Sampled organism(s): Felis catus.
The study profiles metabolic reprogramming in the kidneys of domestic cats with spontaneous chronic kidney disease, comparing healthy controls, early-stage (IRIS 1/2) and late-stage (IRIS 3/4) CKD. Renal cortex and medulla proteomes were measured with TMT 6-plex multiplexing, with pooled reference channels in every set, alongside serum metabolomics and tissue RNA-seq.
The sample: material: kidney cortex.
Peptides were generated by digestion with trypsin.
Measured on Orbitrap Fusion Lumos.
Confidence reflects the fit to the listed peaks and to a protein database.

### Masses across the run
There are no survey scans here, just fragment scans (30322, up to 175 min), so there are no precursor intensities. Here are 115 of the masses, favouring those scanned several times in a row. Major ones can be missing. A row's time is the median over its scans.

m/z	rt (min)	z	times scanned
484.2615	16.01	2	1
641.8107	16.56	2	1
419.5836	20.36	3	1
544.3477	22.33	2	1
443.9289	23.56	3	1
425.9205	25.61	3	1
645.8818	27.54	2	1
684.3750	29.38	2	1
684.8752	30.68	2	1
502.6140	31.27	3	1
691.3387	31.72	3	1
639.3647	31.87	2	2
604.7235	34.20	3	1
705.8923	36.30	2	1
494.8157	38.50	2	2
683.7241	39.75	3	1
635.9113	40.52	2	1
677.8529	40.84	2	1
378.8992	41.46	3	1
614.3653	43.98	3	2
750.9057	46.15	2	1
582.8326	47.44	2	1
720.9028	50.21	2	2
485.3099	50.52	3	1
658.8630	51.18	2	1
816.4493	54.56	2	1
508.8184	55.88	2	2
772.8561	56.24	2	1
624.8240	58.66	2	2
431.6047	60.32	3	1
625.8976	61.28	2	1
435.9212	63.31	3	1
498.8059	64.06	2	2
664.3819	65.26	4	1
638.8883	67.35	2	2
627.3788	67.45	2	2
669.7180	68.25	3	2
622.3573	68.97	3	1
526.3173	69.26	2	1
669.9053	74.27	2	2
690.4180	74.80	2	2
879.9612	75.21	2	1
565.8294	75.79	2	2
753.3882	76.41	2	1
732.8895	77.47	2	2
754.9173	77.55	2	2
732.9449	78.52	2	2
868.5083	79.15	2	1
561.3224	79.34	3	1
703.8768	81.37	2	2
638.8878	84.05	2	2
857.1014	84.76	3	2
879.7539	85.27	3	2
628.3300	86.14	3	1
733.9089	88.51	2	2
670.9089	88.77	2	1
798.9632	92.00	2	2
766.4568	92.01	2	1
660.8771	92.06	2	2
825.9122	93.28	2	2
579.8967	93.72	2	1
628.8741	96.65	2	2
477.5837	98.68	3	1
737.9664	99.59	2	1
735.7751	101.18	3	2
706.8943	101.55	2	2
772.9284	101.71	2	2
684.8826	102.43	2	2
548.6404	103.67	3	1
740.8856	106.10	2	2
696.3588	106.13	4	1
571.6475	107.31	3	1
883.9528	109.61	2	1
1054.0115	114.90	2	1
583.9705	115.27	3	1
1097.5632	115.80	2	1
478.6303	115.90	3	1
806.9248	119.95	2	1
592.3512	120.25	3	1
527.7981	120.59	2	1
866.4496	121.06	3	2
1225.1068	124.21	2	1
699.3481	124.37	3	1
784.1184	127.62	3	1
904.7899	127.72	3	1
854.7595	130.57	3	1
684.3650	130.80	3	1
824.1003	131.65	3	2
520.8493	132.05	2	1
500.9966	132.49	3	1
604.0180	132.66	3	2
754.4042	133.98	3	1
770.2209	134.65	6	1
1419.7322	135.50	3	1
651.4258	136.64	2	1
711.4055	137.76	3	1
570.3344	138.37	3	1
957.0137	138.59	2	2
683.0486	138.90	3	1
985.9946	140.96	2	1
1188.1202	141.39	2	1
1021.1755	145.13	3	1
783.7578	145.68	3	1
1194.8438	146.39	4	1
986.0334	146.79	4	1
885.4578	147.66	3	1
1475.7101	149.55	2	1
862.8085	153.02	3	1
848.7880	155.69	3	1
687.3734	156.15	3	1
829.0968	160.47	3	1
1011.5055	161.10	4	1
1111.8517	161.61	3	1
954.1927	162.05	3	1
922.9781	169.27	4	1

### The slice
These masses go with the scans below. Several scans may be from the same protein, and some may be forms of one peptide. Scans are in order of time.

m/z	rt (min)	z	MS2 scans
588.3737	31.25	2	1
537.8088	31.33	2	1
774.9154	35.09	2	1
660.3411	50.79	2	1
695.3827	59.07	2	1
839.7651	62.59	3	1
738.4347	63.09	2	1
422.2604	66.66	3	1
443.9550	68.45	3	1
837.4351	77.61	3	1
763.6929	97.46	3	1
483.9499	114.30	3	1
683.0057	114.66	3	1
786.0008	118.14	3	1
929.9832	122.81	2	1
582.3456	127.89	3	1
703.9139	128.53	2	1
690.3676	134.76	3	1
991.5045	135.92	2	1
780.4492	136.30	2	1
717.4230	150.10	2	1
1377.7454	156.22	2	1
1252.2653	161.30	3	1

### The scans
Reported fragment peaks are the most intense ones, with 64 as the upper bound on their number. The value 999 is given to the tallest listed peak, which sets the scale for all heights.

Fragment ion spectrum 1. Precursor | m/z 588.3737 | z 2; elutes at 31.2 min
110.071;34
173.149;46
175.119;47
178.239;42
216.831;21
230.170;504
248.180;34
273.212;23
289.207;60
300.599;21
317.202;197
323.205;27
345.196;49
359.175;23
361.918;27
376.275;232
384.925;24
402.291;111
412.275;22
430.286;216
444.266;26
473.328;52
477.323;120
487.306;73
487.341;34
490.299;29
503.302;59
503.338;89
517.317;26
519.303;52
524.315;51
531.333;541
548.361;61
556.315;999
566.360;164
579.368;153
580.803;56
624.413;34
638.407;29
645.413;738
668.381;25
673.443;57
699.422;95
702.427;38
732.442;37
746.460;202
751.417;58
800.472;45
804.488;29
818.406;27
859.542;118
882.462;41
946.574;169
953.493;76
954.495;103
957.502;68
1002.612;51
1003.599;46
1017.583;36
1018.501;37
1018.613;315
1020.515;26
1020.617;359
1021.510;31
Match: [TMT6plex]-SLTPATK[TMT6plex]
Estimated probability: 99%
Runners-up: n/a
Protein: Glyoxylate and hydroxypyruvate reductase (GRHPR, A0ABI7WNE2)
Fragment ions: cleaved tag 230.170; a(1) 289.207; b(1) 317.202; y(1) 376.275; a(2) 402.291; b(2)-H2O 412.275; b(2) 430.286; y(2) 477.323; a(3) 503.338; b(3) 531.333; y(3) 548.361; parent-H2O^2+ 579.368; y(4) 645.413; b(5) 699.422; y(5) 746.460; b(6) 800.472; y(6) 859.542

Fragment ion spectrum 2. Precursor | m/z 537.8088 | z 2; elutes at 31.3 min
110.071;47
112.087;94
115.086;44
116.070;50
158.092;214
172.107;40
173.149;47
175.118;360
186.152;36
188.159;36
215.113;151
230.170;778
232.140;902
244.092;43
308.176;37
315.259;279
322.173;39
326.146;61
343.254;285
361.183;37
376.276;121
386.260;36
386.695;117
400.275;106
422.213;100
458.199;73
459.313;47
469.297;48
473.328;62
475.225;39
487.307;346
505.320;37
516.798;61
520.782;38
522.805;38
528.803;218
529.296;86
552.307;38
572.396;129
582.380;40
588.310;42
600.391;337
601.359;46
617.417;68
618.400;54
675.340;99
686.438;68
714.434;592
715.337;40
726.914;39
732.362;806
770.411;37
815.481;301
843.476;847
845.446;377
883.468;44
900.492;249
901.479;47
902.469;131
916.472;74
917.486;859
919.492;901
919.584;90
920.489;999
Match: [TMT6plex]-IGSLNEGR
Estimated probability: 99%
Runners-up: n/a
Protein: Short/branched chain specific acyl-CoA dehydrogenase, mitochondrial (ACADSB, A0ABI7X857)
Fragment ions: R-NH3 immonium 112.087; y(1)-NH3 158.092; y(1) 175.118; y(2)-NH3 215.113; cleaved tag 230.170; y(2) 232.140; internal NE 244.092; a(1) 315.259; b(1) 343.254; y(3) 361.183; b(2) 400.275; y(4)-NH3 458.199; a(3) 459.313; b(3)-H2O 469.297; y(4) 475.225; b(3) 487.307; parent-H2O^2+ 528.803; parent-NH3^2+ 529.296; a(4) 572.396; b(4)-H2O 582.380; y(5) 588.310; b(4) 600.391; y(6) 675.340; a(5) 686.438; b(5) 714.434; y(7)-NH3 715.337; y(7) 732.362; a(6) 815.481; b(6) 843.476; b(7)-NH3 883.468; b(7) 900.492

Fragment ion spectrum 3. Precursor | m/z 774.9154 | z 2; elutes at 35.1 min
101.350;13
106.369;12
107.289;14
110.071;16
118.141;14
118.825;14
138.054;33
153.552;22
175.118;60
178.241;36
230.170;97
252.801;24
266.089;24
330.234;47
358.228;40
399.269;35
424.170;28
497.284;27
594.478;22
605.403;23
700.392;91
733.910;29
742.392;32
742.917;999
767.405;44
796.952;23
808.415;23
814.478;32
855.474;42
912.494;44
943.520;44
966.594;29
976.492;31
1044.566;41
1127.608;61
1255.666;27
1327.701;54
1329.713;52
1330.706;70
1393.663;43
Match: [TMT6plex]-QM[Oxidation]TEALGPSTIR
Estimated probability: 90%
Runners-up: n/a
Protein: Major vault protein (MVP, A0ABI7ZBV4)
Fragment ions: y(1) 175.118; cleaved tag 230.170; a(1) 330.234; b(1) 358.228; b(5)-CH4SO 742.392; parent-CH4SO^2+ 742.917; y(8) 814.478; b(6)-CH4SO 855.474; b(7)-CH4SO 912.494; y(9) 943.520; b(7) 976.492; y(10) 1044.566; y(11)-CH4SO 1127.608

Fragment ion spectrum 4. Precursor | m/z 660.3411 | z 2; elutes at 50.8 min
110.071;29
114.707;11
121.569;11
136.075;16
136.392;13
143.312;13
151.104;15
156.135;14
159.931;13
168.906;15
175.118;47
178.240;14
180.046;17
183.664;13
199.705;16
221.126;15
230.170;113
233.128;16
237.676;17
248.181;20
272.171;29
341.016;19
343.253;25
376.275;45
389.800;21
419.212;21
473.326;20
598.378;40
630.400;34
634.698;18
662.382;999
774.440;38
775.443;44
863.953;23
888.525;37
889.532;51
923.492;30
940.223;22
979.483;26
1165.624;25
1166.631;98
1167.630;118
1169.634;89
Match: no peptide assigned

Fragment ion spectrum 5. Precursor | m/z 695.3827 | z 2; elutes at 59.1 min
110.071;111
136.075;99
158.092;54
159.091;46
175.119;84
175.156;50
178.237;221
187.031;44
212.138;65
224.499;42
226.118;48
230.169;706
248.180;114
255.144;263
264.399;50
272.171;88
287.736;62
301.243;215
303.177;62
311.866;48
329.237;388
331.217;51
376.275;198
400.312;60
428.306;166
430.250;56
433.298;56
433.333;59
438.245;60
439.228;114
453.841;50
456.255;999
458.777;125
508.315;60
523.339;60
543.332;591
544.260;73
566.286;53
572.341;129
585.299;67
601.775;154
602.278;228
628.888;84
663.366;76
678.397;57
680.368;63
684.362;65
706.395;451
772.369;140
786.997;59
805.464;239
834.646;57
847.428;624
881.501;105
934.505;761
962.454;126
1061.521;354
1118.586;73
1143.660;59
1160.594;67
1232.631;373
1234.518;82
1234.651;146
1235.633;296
Match: [TMT6plex]-VVDYVEPSPR
Estimated probability: 99%
Runners-up: n/a
Protein: thioredoxin-disulfide reductase (NADPH) (TXNRD2, A0ABI7ZHH9)
Fragment ions: Y immonium 136.075; y(1)-NH3 158.092; y(1) 175.119; cleaved tag 230.169; y(2)-NH3 255.144; y(2) 272.171; a(1) 301.243; b(1) 329.237; a(2) 400.312; b(2) 428.306; y(4)-H2O 438.245; y(4)-NH3 439.228; y(4) 456.255; b(3) 543.332; y(5) 585.299; a(4) 678.397; y(6) 684.362; b(4) 706.395; b(5) 805.464; y(7) 847.428; b(6) 934.505; y(8) 962.454; y(9) 1061.521; b(8) 1118.586

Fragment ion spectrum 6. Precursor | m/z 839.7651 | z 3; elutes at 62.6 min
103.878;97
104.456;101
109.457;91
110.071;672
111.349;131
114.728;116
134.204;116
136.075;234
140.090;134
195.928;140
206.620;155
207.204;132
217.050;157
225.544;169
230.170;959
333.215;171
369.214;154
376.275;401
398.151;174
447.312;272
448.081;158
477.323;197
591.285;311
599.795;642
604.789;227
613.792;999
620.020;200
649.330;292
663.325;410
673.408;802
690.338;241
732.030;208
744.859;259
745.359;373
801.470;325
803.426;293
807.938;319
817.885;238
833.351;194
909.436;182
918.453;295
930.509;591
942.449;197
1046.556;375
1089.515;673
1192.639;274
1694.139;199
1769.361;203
Match: [TMT6plex]-SNVC[Carbamidomethyl]IN[Deamidated]GNHVYVEQPEAK[TMT6plex]
Estimated probability: 95%
Runners-up: n/a
Protein: RAB11 family interacting protein 1 (RAB11FIP1, A0ABI7XWJ8)
Fragment ions: H immonium 110.071; Y immonium 136.075; cleaved tag 230.170; y(1) 376.275; y(2) 447.312; b(9)-H2O^2+ 604.789; b(9)^2+ 613.792; b(10)^2+ 663.325; y(4) 673.408; b(4) 690.338; b(11)^2+ 744.859; b(11)^2+ iso1 745.359; y(5) 801.470; b(5) 803.426; b(6) 918.453; y(6) 930.509; b(8) 1089.515; y(8) 1192.639

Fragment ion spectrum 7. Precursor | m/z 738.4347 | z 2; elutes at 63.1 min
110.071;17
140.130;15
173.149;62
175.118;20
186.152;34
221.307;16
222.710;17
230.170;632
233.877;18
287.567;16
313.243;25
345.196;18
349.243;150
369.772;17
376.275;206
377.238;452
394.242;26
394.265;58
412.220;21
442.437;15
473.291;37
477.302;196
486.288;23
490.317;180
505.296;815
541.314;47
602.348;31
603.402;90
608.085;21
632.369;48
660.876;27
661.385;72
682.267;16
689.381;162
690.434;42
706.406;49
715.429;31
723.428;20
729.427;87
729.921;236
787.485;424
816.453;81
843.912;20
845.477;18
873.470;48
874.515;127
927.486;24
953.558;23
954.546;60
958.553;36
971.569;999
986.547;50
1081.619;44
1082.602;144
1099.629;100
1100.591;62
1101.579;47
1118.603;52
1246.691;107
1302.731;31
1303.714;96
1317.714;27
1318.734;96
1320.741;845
Match: [TMT6plex]-FQPSPSLNK[TMT6plex]
Estimated probability: 99%
Runners-up: n/a
Protein: 3-hydroxyacyl-CoA dehydrogenase (HADH, A0ABI7YC58)
Fragment ions: cleaved tag 230.170; a(1) 349.243; y(1) 376.275; b(1) 377.238; internal PSLN 412.220; y(2)-NH3 473.291; a(2) 477.302; y(7)^2+ 486.288; y(2) 490.317; b(2) 505.296; y(8)-H2O^2+ 541.314; b(3) 602.348; y(3) 603.402; a(4) 661.385; b(4) 689.381; y(4) 690.434; parent-H2O^2+ 729.427; parent-NH3^2+ 729.921; y(5) 787.485; a(6) 845.477; b(6) 873.470; y(6) 874.515; y(7)-H2O 953.558; y(7)-NH3 954.546; a(7) 958.553; y(7) 971.569; b(7) 986.547; y(8)-H2O 1081.619; y(8) 1099.629; b(8) 1100.591; b(8) iso1 1101.579

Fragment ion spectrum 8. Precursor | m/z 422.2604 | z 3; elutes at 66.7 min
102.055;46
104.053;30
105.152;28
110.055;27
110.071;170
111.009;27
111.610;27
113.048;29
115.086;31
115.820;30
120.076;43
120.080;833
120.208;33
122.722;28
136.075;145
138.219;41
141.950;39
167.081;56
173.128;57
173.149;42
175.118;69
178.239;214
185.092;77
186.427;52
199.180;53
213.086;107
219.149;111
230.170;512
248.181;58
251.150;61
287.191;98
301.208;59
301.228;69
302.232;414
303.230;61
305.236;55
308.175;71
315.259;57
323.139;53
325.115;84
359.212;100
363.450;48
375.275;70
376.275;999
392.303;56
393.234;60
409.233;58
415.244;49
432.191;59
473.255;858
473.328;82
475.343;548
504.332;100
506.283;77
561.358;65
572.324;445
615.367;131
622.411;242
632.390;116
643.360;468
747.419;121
Match: [TMT6plex]-AGDVAFVK[TMT6plex]
Estimated probability: 99%
Runners-up: n/a
Protein: Lactotransferrin (LTF, A0ABI7ZH21)
Fragment ions: F immonium 120.080; cleaved tag 230.170; b(1) 301.208; y(1) 376.275; b(3) 473.255; y(2) 475.343; b(4) 572.324; a(5) 615.367; y(3) 622.411; b(5) 643.360

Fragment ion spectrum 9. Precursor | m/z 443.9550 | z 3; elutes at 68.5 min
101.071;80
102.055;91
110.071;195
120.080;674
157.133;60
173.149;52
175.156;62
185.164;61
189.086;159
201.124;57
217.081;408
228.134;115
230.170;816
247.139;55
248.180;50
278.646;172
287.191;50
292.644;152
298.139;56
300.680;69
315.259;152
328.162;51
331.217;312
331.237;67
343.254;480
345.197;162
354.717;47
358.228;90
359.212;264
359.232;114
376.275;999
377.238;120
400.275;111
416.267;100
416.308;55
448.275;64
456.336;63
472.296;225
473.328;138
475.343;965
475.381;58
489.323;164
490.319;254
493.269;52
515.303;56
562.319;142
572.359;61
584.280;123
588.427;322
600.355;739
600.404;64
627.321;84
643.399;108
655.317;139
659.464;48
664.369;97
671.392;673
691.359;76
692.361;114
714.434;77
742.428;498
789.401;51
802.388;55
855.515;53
Match: [TMT6plex]-LEQAAIVK[TMT6plex]
Estimated probability: 99%
Runners-up: n/a
Protein: peptidylprolyl isomerase (FKBP5, A0ABI7ZQD1)
Fragment ions: Q immonium 101.071; E immonium 102.055; cleaved tag 230.170; a(1) 315.259; b(1) 343.254; y(1) 376.275; b(2) 472.296; y(2) 475.343; a(3) 572.359; y(3) 588.427; b(3) 600.355; a(4) 643.399; y(4) 659.464; b(4) 671.392; a(5) 714.434; b(5) 742.428; b(6) 855.515

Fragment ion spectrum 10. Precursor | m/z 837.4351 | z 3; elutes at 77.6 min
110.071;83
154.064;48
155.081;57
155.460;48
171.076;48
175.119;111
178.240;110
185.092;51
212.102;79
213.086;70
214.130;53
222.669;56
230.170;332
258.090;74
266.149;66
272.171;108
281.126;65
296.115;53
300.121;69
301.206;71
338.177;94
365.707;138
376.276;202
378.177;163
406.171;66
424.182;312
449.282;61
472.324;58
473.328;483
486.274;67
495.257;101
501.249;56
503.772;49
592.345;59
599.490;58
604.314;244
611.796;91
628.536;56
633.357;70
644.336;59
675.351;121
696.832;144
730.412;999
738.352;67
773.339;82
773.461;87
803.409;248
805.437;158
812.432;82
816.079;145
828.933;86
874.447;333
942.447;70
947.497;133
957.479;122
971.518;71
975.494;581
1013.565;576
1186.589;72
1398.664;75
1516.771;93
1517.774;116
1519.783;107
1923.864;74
Match: [TMT6plex]-ASSEAQATPGGPDVPSVPC[Carbamidomethyl]PK[TMT6plex]
Estimated probability: 99%
Runners-up: n/a
Protein: Procollagen C-endopeptidase enhancer (PCOLCE, A0ABI7W876)
Fragment ions: internal PG 155.081; internal PS 185.092; internal PGG 212.102; internal PD 213.086; cleaved tag 230.170; internal PC[Carbamidomethyl] 258.090; b(1) 301.206; y(4)^2+ 365.707; y(1) 376.276; internal PGGPD 424.182; y(2) 473.328; b(4) 604.314; y(3) 633.357; b(5) 675.351; y(4) 730.412; b(6) 803.409; b(7) 874.447; a(8) 947.497; b(8)-H2O 957.479; b(8) 975.494; y(7) 1013.565; b(11) 1186.589; b(13) 1398.664

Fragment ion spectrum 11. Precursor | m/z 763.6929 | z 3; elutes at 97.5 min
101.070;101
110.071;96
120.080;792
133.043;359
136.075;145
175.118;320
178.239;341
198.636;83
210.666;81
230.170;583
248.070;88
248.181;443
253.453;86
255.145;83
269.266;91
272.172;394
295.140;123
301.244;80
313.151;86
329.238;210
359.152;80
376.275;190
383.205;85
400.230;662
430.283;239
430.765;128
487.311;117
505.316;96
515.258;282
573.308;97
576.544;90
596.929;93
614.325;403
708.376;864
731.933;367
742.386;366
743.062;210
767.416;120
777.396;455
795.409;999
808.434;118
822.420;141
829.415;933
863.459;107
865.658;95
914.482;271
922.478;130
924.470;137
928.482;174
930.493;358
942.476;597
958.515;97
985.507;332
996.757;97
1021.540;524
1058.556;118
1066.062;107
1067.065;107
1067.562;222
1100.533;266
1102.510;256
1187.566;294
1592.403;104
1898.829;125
Match: [TMT6plex]-VTYDSFC[Carbamidomethyl]SN[Deamidated]GVSQVDQPR
Estimated probability: 40%
Runners-up: n/a
Protein: Integrin beta (ITGB2, A0ABI7ZVN3), if the peptide is right
Fragment ions: Q immonium 101.070; F immonium 120.080; C(cam) immonium 133.043; Y immonium 136.075; y(1) 175.118; cleaved tag 230.170; internal C[Carbamidomethyl]S 248.070; y(2)-NH3 255.145; y(2) 272.172; a(1) 301.244; b(1) 329.238; internal SN[Deamidated]GV 359.152; y(3)-NH3 383.205; y(3) 400.230; b(2) 430.283; y(4) 515.258; y(5) 614.325; b(4) 708.376; y(6) 742.386; a(5) 767.416; b(5)-H2O 777.396; b(5) 795.409; y(7) 829.415; a(6) 914.482; b(6)-H2O 924.470; y(8) 928.482; b(6) 942.476; y(9) 985.507; y(10) 1100.533; b(7) 1102.510; y(11) 1187.566

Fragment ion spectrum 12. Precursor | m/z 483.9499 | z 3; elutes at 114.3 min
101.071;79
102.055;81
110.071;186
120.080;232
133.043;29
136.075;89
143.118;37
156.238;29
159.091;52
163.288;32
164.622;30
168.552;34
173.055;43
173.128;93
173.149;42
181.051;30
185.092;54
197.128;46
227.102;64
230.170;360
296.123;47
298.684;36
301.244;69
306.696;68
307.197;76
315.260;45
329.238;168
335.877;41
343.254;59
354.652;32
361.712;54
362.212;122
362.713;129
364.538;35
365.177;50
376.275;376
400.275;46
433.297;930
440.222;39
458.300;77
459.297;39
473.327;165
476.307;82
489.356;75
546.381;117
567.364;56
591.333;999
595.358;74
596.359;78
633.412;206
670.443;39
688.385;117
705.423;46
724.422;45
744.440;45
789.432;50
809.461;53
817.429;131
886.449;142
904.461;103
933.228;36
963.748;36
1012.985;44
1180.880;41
Match: [TMT6plex]-VFDPESLGK[TMT6plex]
Estimated probability: 99%
Runners-up: n/a
Protein: Aspartoacylase (ASPA, A0ABI7ZW34)
Fragment ions: E immonium 102.055; F immonium 120.080; internal PE 227.102; cleaved tag 230.170; a(1) 301.244; b(1) 329.238; y(1) 376.275; y(2) 433.297; b(2)-H2O 458.300; b(2)-H2O iso1 459.297; b(2) 476.307; y(3) 546.381; b(3) 591.333; y(4) 633.412; b(4) 688.385; y(5)-H2O 744.440; a(5) 789.432; b(5) 817.429; b(6)-H2O 886.449; b(6) 904.461

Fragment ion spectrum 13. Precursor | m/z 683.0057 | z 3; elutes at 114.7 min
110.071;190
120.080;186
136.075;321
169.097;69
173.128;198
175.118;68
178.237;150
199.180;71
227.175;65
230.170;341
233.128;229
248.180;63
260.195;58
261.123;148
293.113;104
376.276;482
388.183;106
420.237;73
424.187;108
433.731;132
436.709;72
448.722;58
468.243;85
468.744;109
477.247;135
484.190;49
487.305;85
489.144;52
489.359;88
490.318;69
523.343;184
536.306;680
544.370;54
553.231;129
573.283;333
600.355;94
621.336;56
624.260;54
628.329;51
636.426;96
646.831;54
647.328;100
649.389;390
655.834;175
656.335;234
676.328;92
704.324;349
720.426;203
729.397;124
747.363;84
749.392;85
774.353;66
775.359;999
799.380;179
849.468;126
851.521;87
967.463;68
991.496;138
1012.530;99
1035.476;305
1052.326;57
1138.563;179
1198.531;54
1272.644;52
Match: not identified

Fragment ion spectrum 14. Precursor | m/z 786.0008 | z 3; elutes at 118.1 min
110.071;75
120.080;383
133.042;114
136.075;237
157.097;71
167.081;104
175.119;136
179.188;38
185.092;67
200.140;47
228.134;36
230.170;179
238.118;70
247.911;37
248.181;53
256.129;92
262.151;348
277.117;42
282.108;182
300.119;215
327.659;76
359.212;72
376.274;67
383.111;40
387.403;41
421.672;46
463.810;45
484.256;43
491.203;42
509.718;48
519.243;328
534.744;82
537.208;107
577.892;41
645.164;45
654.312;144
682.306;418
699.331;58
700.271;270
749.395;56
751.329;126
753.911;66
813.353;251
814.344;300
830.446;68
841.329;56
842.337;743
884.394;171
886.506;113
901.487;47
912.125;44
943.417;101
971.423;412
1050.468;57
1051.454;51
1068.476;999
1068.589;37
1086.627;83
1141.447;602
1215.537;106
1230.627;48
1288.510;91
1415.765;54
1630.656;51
Match: [TMT6plex]-EC[Carbamidomethyl]YC[Carbamidomethyl]PSDFPSALYC[Carbamidomethyl]DSR
Estimated probability: 99%
Runners-up: n/a
Protein: LRRNT domain-containing protein (PRELP, A0ABI7XYS0)
Fragment ions: F immonium 120.080; C(cam) immonium 133.042; Y immonium 136.075; internal PS-CO 157.097; internal PS-H2O 167.081; y(1) 175.119; internal PS 185.092; cleaved tag 230.170; internal PSA-H2O 238.118; internal PSA 256.129; y(2) 262.151; internal PSD-H2O 282.108; internal PSD 300.119; b(1) 359.212; b(2) 519.243; y(9)^2+ 534.744; y(4) 537.208; a(3) 654.312; b(3) 682.306; y(5) 700.271; y(6) 813.353; a(4) 814.344; b(4) 842.337; y(7) 884.394; y(8) 971.423; y(9)-H2O 1050.468; y(9)-NH3 1051.454; y(9) 1068.476; b(7) 1141.447; y(10) 1215.537; b(8) 1288.510

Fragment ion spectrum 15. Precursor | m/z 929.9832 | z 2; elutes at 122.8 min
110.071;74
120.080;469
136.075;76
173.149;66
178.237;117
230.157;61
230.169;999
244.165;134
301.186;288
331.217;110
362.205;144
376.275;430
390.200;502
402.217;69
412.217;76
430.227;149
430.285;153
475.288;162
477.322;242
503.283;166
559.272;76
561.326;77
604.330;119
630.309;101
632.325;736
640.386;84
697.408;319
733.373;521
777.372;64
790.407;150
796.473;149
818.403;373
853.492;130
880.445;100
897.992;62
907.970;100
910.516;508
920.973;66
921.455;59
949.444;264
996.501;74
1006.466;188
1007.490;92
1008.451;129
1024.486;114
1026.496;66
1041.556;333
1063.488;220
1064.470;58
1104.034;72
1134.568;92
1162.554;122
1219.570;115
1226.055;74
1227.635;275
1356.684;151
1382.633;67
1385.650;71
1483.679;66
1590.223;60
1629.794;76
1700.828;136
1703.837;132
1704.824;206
Match: [TMT6plex]-C[Carbamidomethyl]IEWMGGVGYTK[TMT6plex]
Estimated probability: 99%
Runners-up: n/a
Protein: Short/branched chain specific acyl-CoA dehydrogenase, mitochondrial (ACADSB, A0ABI7X857)
Fragment ions: Y immonium 136.075; cleaved tag 230.169; a(1) 362.205; y(1) 376.275; b(1) 390.200; a(2) 475.288; y(2) 477.322; b(2) 503.283; a(3) 604.330; b(3) 632.325; y(3) 640.386; y(4) 697.408; a(4) 790.407; y(5) 796.473; b(4) 818.403; y(6) 853.492; y(7) 910.516; parent-H2O^2+ 920.973; a(5) 921.455; b(5) 949.444; b(6) 1006.466; y(8) 1041.556; b(7) 1063.488; a(8) 1134.568; b(8) 1162.554; b(9) 1219.570; y(9) 1227.635; y(10) 1356.684; b(10) 1382.633; b(11) 1483.679

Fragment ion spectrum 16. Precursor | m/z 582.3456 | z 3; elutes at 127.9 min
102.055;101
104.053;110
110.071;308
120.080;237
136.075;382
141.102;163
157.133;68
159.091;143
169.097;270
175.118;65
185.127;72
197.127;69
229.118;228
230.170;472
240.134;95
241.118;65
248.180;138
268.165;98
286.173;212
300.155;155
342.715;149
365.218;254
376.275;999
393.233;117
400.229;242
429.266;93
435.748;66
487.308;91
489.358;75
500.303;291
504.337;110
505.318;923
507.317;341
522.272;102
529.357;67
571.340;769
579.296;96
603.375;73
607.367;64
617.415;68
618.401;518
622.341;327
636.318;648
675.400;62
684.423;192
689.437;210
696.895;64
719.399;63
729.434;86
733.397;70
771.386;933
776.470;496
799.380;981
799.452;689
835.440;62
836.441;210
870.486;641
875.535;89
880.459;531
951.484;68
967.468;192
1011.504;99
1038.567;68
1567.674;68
Match: [TMT6plex]-AQAALDAVSALEK[TMT6plex]
Estimated probability: 99%
Runners-up: n/a
Protein: Huntingtin interacting protein 1 related (HIP1R, A0ABI7YNX3)
Fragment ions: E immonium 102.055; cleaved tag 230.170; internal ALD 300.155; y(1) 376.275; b(2) 429.266; y(2)-H2O 487.308; b(3) 500.303; y(2) 505.318; b(4) 571.340; y(3) 618.401; b(5) 684.423; y(4) 689.437; y(5) 776.470; b(6) 799.452; b(7) 870.486; y(6) 875.535; b(9)-H2O 1038.567

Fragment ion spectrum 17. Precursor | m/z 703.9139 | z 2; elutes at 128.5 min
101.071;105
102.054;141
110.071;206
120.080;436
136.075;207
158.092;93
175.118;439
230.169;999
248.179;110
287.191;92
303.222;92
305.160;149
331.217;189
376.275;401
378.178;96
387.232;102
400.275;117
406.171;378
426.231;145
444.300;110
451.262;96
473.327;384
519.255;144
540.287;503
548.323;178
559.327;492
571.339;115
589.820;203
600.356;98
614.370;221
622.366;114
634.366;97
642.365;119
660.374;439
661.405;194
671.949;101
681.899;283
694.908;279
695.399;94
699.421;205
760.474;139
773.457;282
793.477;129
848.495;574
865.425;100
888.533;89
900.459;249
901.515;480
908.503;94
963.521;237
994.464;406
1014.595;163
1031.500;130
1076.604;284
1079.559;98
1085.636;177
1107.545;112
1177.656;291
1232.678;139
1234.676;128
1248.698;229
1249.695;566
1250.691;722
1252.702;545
Match: [TMT6plex]-TLDTIQLAFR
Estimated probability: 99%
Runners-up: n/a
Protein: Lysophosphatidylcholine acyltransferase 1 (LPCAT1, A0ABI7VPJ7)
Fragment ions: Q immonium 101.071; F immonium 120.080; y(1)-NH3 158.092; y(1) 175.118; cleaved tag 230.169; a(1) 303.222; y(2)-NH3 305.160; b(1) 331.217; b(2) 444.300; b(3) 559.327; y(5) 634.366; b(4)-H2O 642.365; b(4) 660.374; parent-H2O^2+ 694.908; parent-NH3^2+ 695.399; b(5) 773.457; y(7) 848.495; b(6) 901.515; y(8) 963.521; b(7) 1014.595; y(9) 1076.604; b(8) 1085.636

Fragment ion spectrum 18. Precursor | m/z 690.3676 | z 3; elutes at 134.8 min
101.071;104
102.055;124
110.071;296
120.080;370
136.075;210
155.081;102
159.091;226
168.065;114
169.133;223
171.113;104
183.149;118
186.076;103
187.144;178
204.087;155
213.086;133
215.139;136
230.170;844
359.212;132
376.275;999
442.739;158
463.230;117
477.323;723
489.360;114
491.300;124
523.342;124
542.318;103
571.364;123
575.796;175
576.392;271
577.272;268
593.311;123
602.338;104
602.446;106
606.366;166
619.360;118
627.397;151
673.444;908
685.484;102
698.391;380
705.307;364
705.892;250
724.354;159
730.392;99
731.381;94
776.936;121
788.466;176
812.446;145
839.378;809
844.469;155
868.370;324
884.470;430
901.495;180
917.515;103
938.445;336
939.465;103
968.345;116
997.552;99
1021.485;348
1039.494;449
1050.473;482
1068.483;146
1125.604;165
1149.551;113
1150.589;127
Match: [TMT6plex]-FSEMDVTLEDPVTK[TMT6plex]
Estimated probability: 99%
Runners-up: n/a
Protein: V-type proton ATPase subunit a (ATP6V0A4, A0ABI7WKZ2)
Fragment ions: E immonium 102.055; F immonium 120.080; cleaved tag 230.170; y(1) 376.275; y(2) 477.323; y(3) 576.392; b(3) 593.311; y(4) 673.444; b(4) 724.354; y(5) 788.466; b(5) 839.378; y(6) 917.515; b(6) 938.445; b(7)-H2O 1021.485; b(7) 1039.494

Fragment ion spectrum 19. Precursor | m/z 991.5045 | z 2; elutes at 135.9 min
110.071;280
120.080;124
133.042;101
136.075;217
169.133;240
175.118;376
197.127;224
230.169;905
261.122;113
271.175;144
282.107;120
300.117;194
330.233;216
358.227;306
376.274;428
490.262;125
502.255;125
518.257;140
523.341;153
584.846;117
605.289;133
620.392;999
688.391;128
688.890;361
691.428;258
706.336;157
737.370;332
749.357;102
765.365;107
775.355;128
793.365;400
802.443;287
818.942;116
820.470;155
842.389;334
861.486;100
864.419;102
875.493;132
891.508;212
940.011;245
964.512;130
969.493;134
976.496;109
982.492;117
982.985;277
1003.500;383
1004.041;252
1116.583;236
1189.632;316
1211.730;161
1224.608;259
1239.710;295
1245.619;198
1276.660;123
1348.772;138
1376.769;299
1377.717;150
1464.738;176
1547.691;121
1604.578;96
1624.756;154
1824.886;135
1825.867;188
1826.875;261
Match: [TMT6plex]-QC[Carbamidomethyl]STSPLLEAC[Carbamidomethyl]AFLR
Estimated probability: 99%
Runners-up: n/a
Protein: Lactotransferrin (LTF, A0ABI7ZH21)
Fragment ions: F immonium 120.080; C(cam) immonium 133.042; y(1) 175.118; cleaved tag 230.169; y(2)-NH3 271.175; a(1) 330.233; b(1) 358.227; b(2) 518.257; b(3) 605.289; b(4) 706.336; y(6) 737.370; a(5) 765.365; b(5)-H2O 775.355; b(5) 793.365; parent-H2O^2+ 982.492; parent-NH3^2+ 982.985; b(7) 1003.500; b(8) 1116.583; y(10) 1189.632; b(9) 1245.619; y(11) 1276.660; y(12) 1377.717; y(13) 1464.738; y(14) 1624.756

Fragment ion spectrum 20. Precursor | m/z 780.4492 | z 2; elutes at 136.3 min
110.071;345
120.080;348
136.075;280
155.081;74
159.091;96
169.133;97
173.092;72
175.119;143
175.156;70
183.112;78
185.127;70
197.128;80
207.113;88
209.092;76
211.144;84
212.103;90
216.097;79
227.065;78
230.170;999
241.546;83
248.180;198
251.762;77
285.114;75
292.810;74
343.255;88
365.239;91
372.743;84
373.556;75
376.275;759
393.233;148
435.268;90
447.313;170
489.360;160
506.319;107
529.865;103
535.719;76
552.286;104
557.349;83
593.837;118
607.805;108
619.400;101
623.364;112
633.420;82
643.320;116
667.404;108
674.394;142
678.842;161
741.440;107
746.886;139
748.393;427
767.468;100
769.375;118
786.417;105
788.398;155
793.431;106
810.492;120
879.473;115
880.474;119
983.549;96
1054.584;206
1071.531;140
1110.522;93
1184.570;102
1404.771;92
Match: [TMT6plex]-YIATDFMLK[TMT6plex]
Estimated probability: 99%
Runners-up: n/a
Protein: Nardilysin convertase (NRDC, A0ABI7Y192)
Fragment ions: F immonium 120.080; Y immonium 136.075; cleaved tag 230.170; a(1) 365.239; y(1) 376.275; b(1) 393.233; y(2) 489.360; b(2) 506.319; y(4) 767.468; b(5) 793.431; y(6) 983.549; y(7) 1054.584; b(7) 1071.531

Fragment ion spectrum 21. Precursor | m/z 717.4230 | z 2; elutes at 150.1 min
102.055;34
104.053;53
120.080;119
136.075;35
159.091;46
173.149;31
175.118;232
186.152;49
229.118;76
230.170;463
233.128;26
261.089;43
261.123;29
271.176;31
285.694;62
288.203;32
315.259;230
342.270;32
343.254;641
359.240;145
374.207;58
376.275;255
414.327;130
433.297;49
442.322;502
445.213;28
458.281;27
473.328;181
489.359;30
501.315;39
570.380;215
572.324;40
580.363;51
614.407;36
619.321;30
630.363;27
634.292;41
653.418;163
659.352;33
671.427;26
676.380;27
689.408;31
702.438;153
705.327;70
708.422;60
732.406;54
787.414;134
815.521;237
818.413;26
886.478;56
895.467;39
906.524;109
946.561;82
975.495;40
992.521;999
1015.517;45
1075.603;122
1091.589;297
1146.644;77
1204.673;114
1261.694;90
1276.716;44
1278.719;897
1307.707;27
Match: [TMT6plex]-LVPYLMEAIR
Estimated probability: 99%
Runners-up: n/a
Protein: 3-hydroxyacyl-CoA dehydrogenase (HADH, A0ABI7YC58)
Fragment ions: E immonium 102.055; M immonium 104.053; Y immonium 136.075; y(1) 175.118; cleaved tag 230.170; internal PY-CO 233.128; internal ME 261.089; internal PY 261.123; y(2)-NH3 271.176; y(2) 288.203; a(1) 315.259; b(1) 343.254; y(3) 359.240; internal PYL 374.207; a(2) 414.327; b(2) 442.322; internal LMEA 445.213; y(5) 619.321; internal PYLME 634.292; b(4) 702.438; internal PYLMEA 705.327; parent-H2O^2+ 708.422; y(6) 732.406; b(5) 815.521; y(7) 895.467; b(6) 946.561; y(8)-NH3 975.495; y(8) 992.521; b(7) 1075.603; y(9) 1091.589; b(8) 1146.644

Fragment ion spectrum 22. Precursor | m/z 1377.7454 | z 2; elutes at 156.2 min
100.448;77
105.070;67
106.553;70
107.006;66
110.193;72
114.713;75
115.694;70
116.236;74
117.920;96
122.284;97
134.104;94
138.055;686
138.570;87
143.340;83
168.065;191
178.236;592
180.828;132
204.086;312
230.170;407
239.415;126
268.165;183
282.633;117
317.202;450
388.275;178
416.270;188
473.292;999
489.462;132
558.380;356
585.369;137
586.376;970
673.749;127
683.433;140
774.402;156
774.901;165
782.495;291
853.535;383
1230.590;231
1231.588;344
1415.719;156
Match: [TMT6plex]-SVGLPVAVQC[Carbamidomethyl]VALPWQEELC[Carbamidomethyl]LR isolated at M+1
Estimated probability: 90%
Runners-up: n/a
Protein: fatty acid amide hydrolase (FAAH, A0ABI8A8D0)
Fragment ions: cleaved tag 230.170; internal GLP 268.165; b(1) 317.202; a(2) 388.275; b(2) 416.270; b(3) 473.292; a(4) 558.380; b(4) 586.376; b(5) 683.433; b(6) 782.495; b(7) 853.535; y(9) 1230.590; y(9) iso1 1231.588

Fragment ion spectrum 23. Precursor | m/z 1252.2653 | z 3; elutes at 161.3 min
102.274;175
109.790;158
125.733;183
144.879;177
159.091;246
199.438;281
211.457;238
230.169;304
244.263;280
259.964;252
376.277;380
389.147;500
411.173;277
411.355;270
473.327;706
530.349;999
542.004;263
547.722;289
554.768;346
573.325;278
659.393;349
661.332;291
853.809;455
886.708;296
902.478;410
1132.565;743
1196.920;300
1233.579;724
Match: [TMT6plex]-ATDGSLQSEDWTLNMEIC[Carbamidomethyl]DIINETEEGPK[TMT6plex] isolated at M+1
Estimated probability: 75%
Runners-up: [TMT6plex]-ATDGSLQSEDWTLN[Deamidated]MEIC[Carbamidomethyl]DIINETEEGPK[TMT6plex] (prob. 15%)
A deamidated peptide is hard to tell from a heavier isotope of the unmodified one.
Protein: Target of myb1 like 2 membrane trafficking protein (TOM1L2, A0ABI8AER0)
Fragment ions, assuming the first: W immonium 159.091; cleaved tag 230.169; y(1) 376.277; internal IC[Carbamidomethyl]D 389.147; y(2) 473.327; y(3) 530.349; y(4) 659.393; b(5) 661.332; b(7) 902.478; y(8) 1132.565; b(10) 1233.579

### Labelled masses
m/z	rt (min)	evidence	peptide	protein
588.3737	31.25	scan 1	[TMT6plex]-SLTPATK[TMT6plex]	GRHPR
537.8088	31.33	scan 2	[TMT6plex]-IGSLNEGR	ACADSB
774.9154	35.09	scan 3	[TMT6plex]-QM[Oxidation]TEALGPSTIR	MVP
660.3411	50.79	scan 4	unlabelled	-
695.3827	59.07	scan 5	[TMT6plex]-VVDYVEPSPR	TXNRD2
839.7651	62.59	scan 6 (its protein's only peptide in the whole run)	[TMT6plex]-SNVC[Carbamidomethyl]IN[Deamidated]GNHVYVEQPEAK[TMT6plex]	RAB11FIP1 (rests on one peptide)
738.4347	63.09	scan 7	[TMT6plex]-FQPSPSLNK[TMT6plex]	HADH
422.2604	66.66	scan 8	[TMT6plex]-AGDVAFVK[TMT6plex]	LTF
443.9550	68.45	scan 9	[TMT6plex]-LEQAAIVK[TMT6plex]	FKBP5
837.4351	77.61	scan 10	[TMT6plex]-ASSEAQATPGGPDVPSVPC[Carbamidomethyl]PK[TMT6plex]	PCOLCE
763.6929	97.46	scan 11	[TMT6plex]-VTYDSFC[Carbamidomethyl]SN[Deamidated]GVSQVDQPR (only a guess)	ITGB2, if the peptide is right
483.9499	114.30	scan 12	[TMT6plex]-VFDPESLGK[TMT6plex]	ASPA
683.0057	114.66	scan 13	unlabelled	-
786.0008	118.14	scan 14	[TMT6plex]-EC[Carbamidomethyl]YC[Carbamidomethyl]PSDFPSALYC[Carbamidomethyl]DSR	PRELP
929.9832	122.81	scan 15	[TMT6plex]-C[Carbamidomethyl]IEWMGGVGYTK[TMT6plex]	ACADSB
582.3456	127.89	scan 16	[TMT6plex]-AQAALDAVSALEK[TMT6plex]	HIP1R
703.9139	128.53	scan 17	[TMT6plex]-TLDTIQLAFR	LPCAT1
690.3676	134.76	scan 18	[TMT6plex]-FSEMDVTLEDPVTK[TMT6plex]	ATP6V0A4
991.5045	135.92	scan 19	[TMT6plex]-QC[Carbamidomethyl]STSPLLEAC[Carbamidomethyl]AFLR	LTF
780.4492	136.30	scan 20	[TMT6plex]-YIATDFMLK[TMT6plex]	NRDC
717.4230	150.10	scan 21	[TMT6plex]-LVPYLMEAIR	HADH
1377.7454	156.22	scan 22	[TMT6plex]-SVGLPVAVQC[Carbamidomethyl]VALPWQEELC[Carbamidomethyl]LR isolated at M+1	FAAH
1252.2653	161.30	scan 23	[TMT6plex]-ATDGSLQSEDWTLNMEIC[Carbamidomethyl]DIINETEEGPK[TMT6plex] isolated at M+1 (uncertain)	TOM1L2

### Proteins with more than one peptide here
- Scans 2 and 15: 2 peptides of Short/branched chain specific acyl-CoA dehydrogenase, mitochondrial (ACADSB, A0ABI7X857). These scans cover residues 323-330 and 421-432 of its 468 residues.
- Scans 7 and 21: 2 peptides of 3-hydroxyacyl-CoA dehydrogenase (HADH, A0ABI7YC58). These scans cover residues 223-232 and 287-295 of its 314 residues.
- Scans 8 and 19: 2 peptides of Lactotransferrin (LTF, A0ABI7ZH21). These scans cover residues 556-563 and 693-707 of its 708 residues.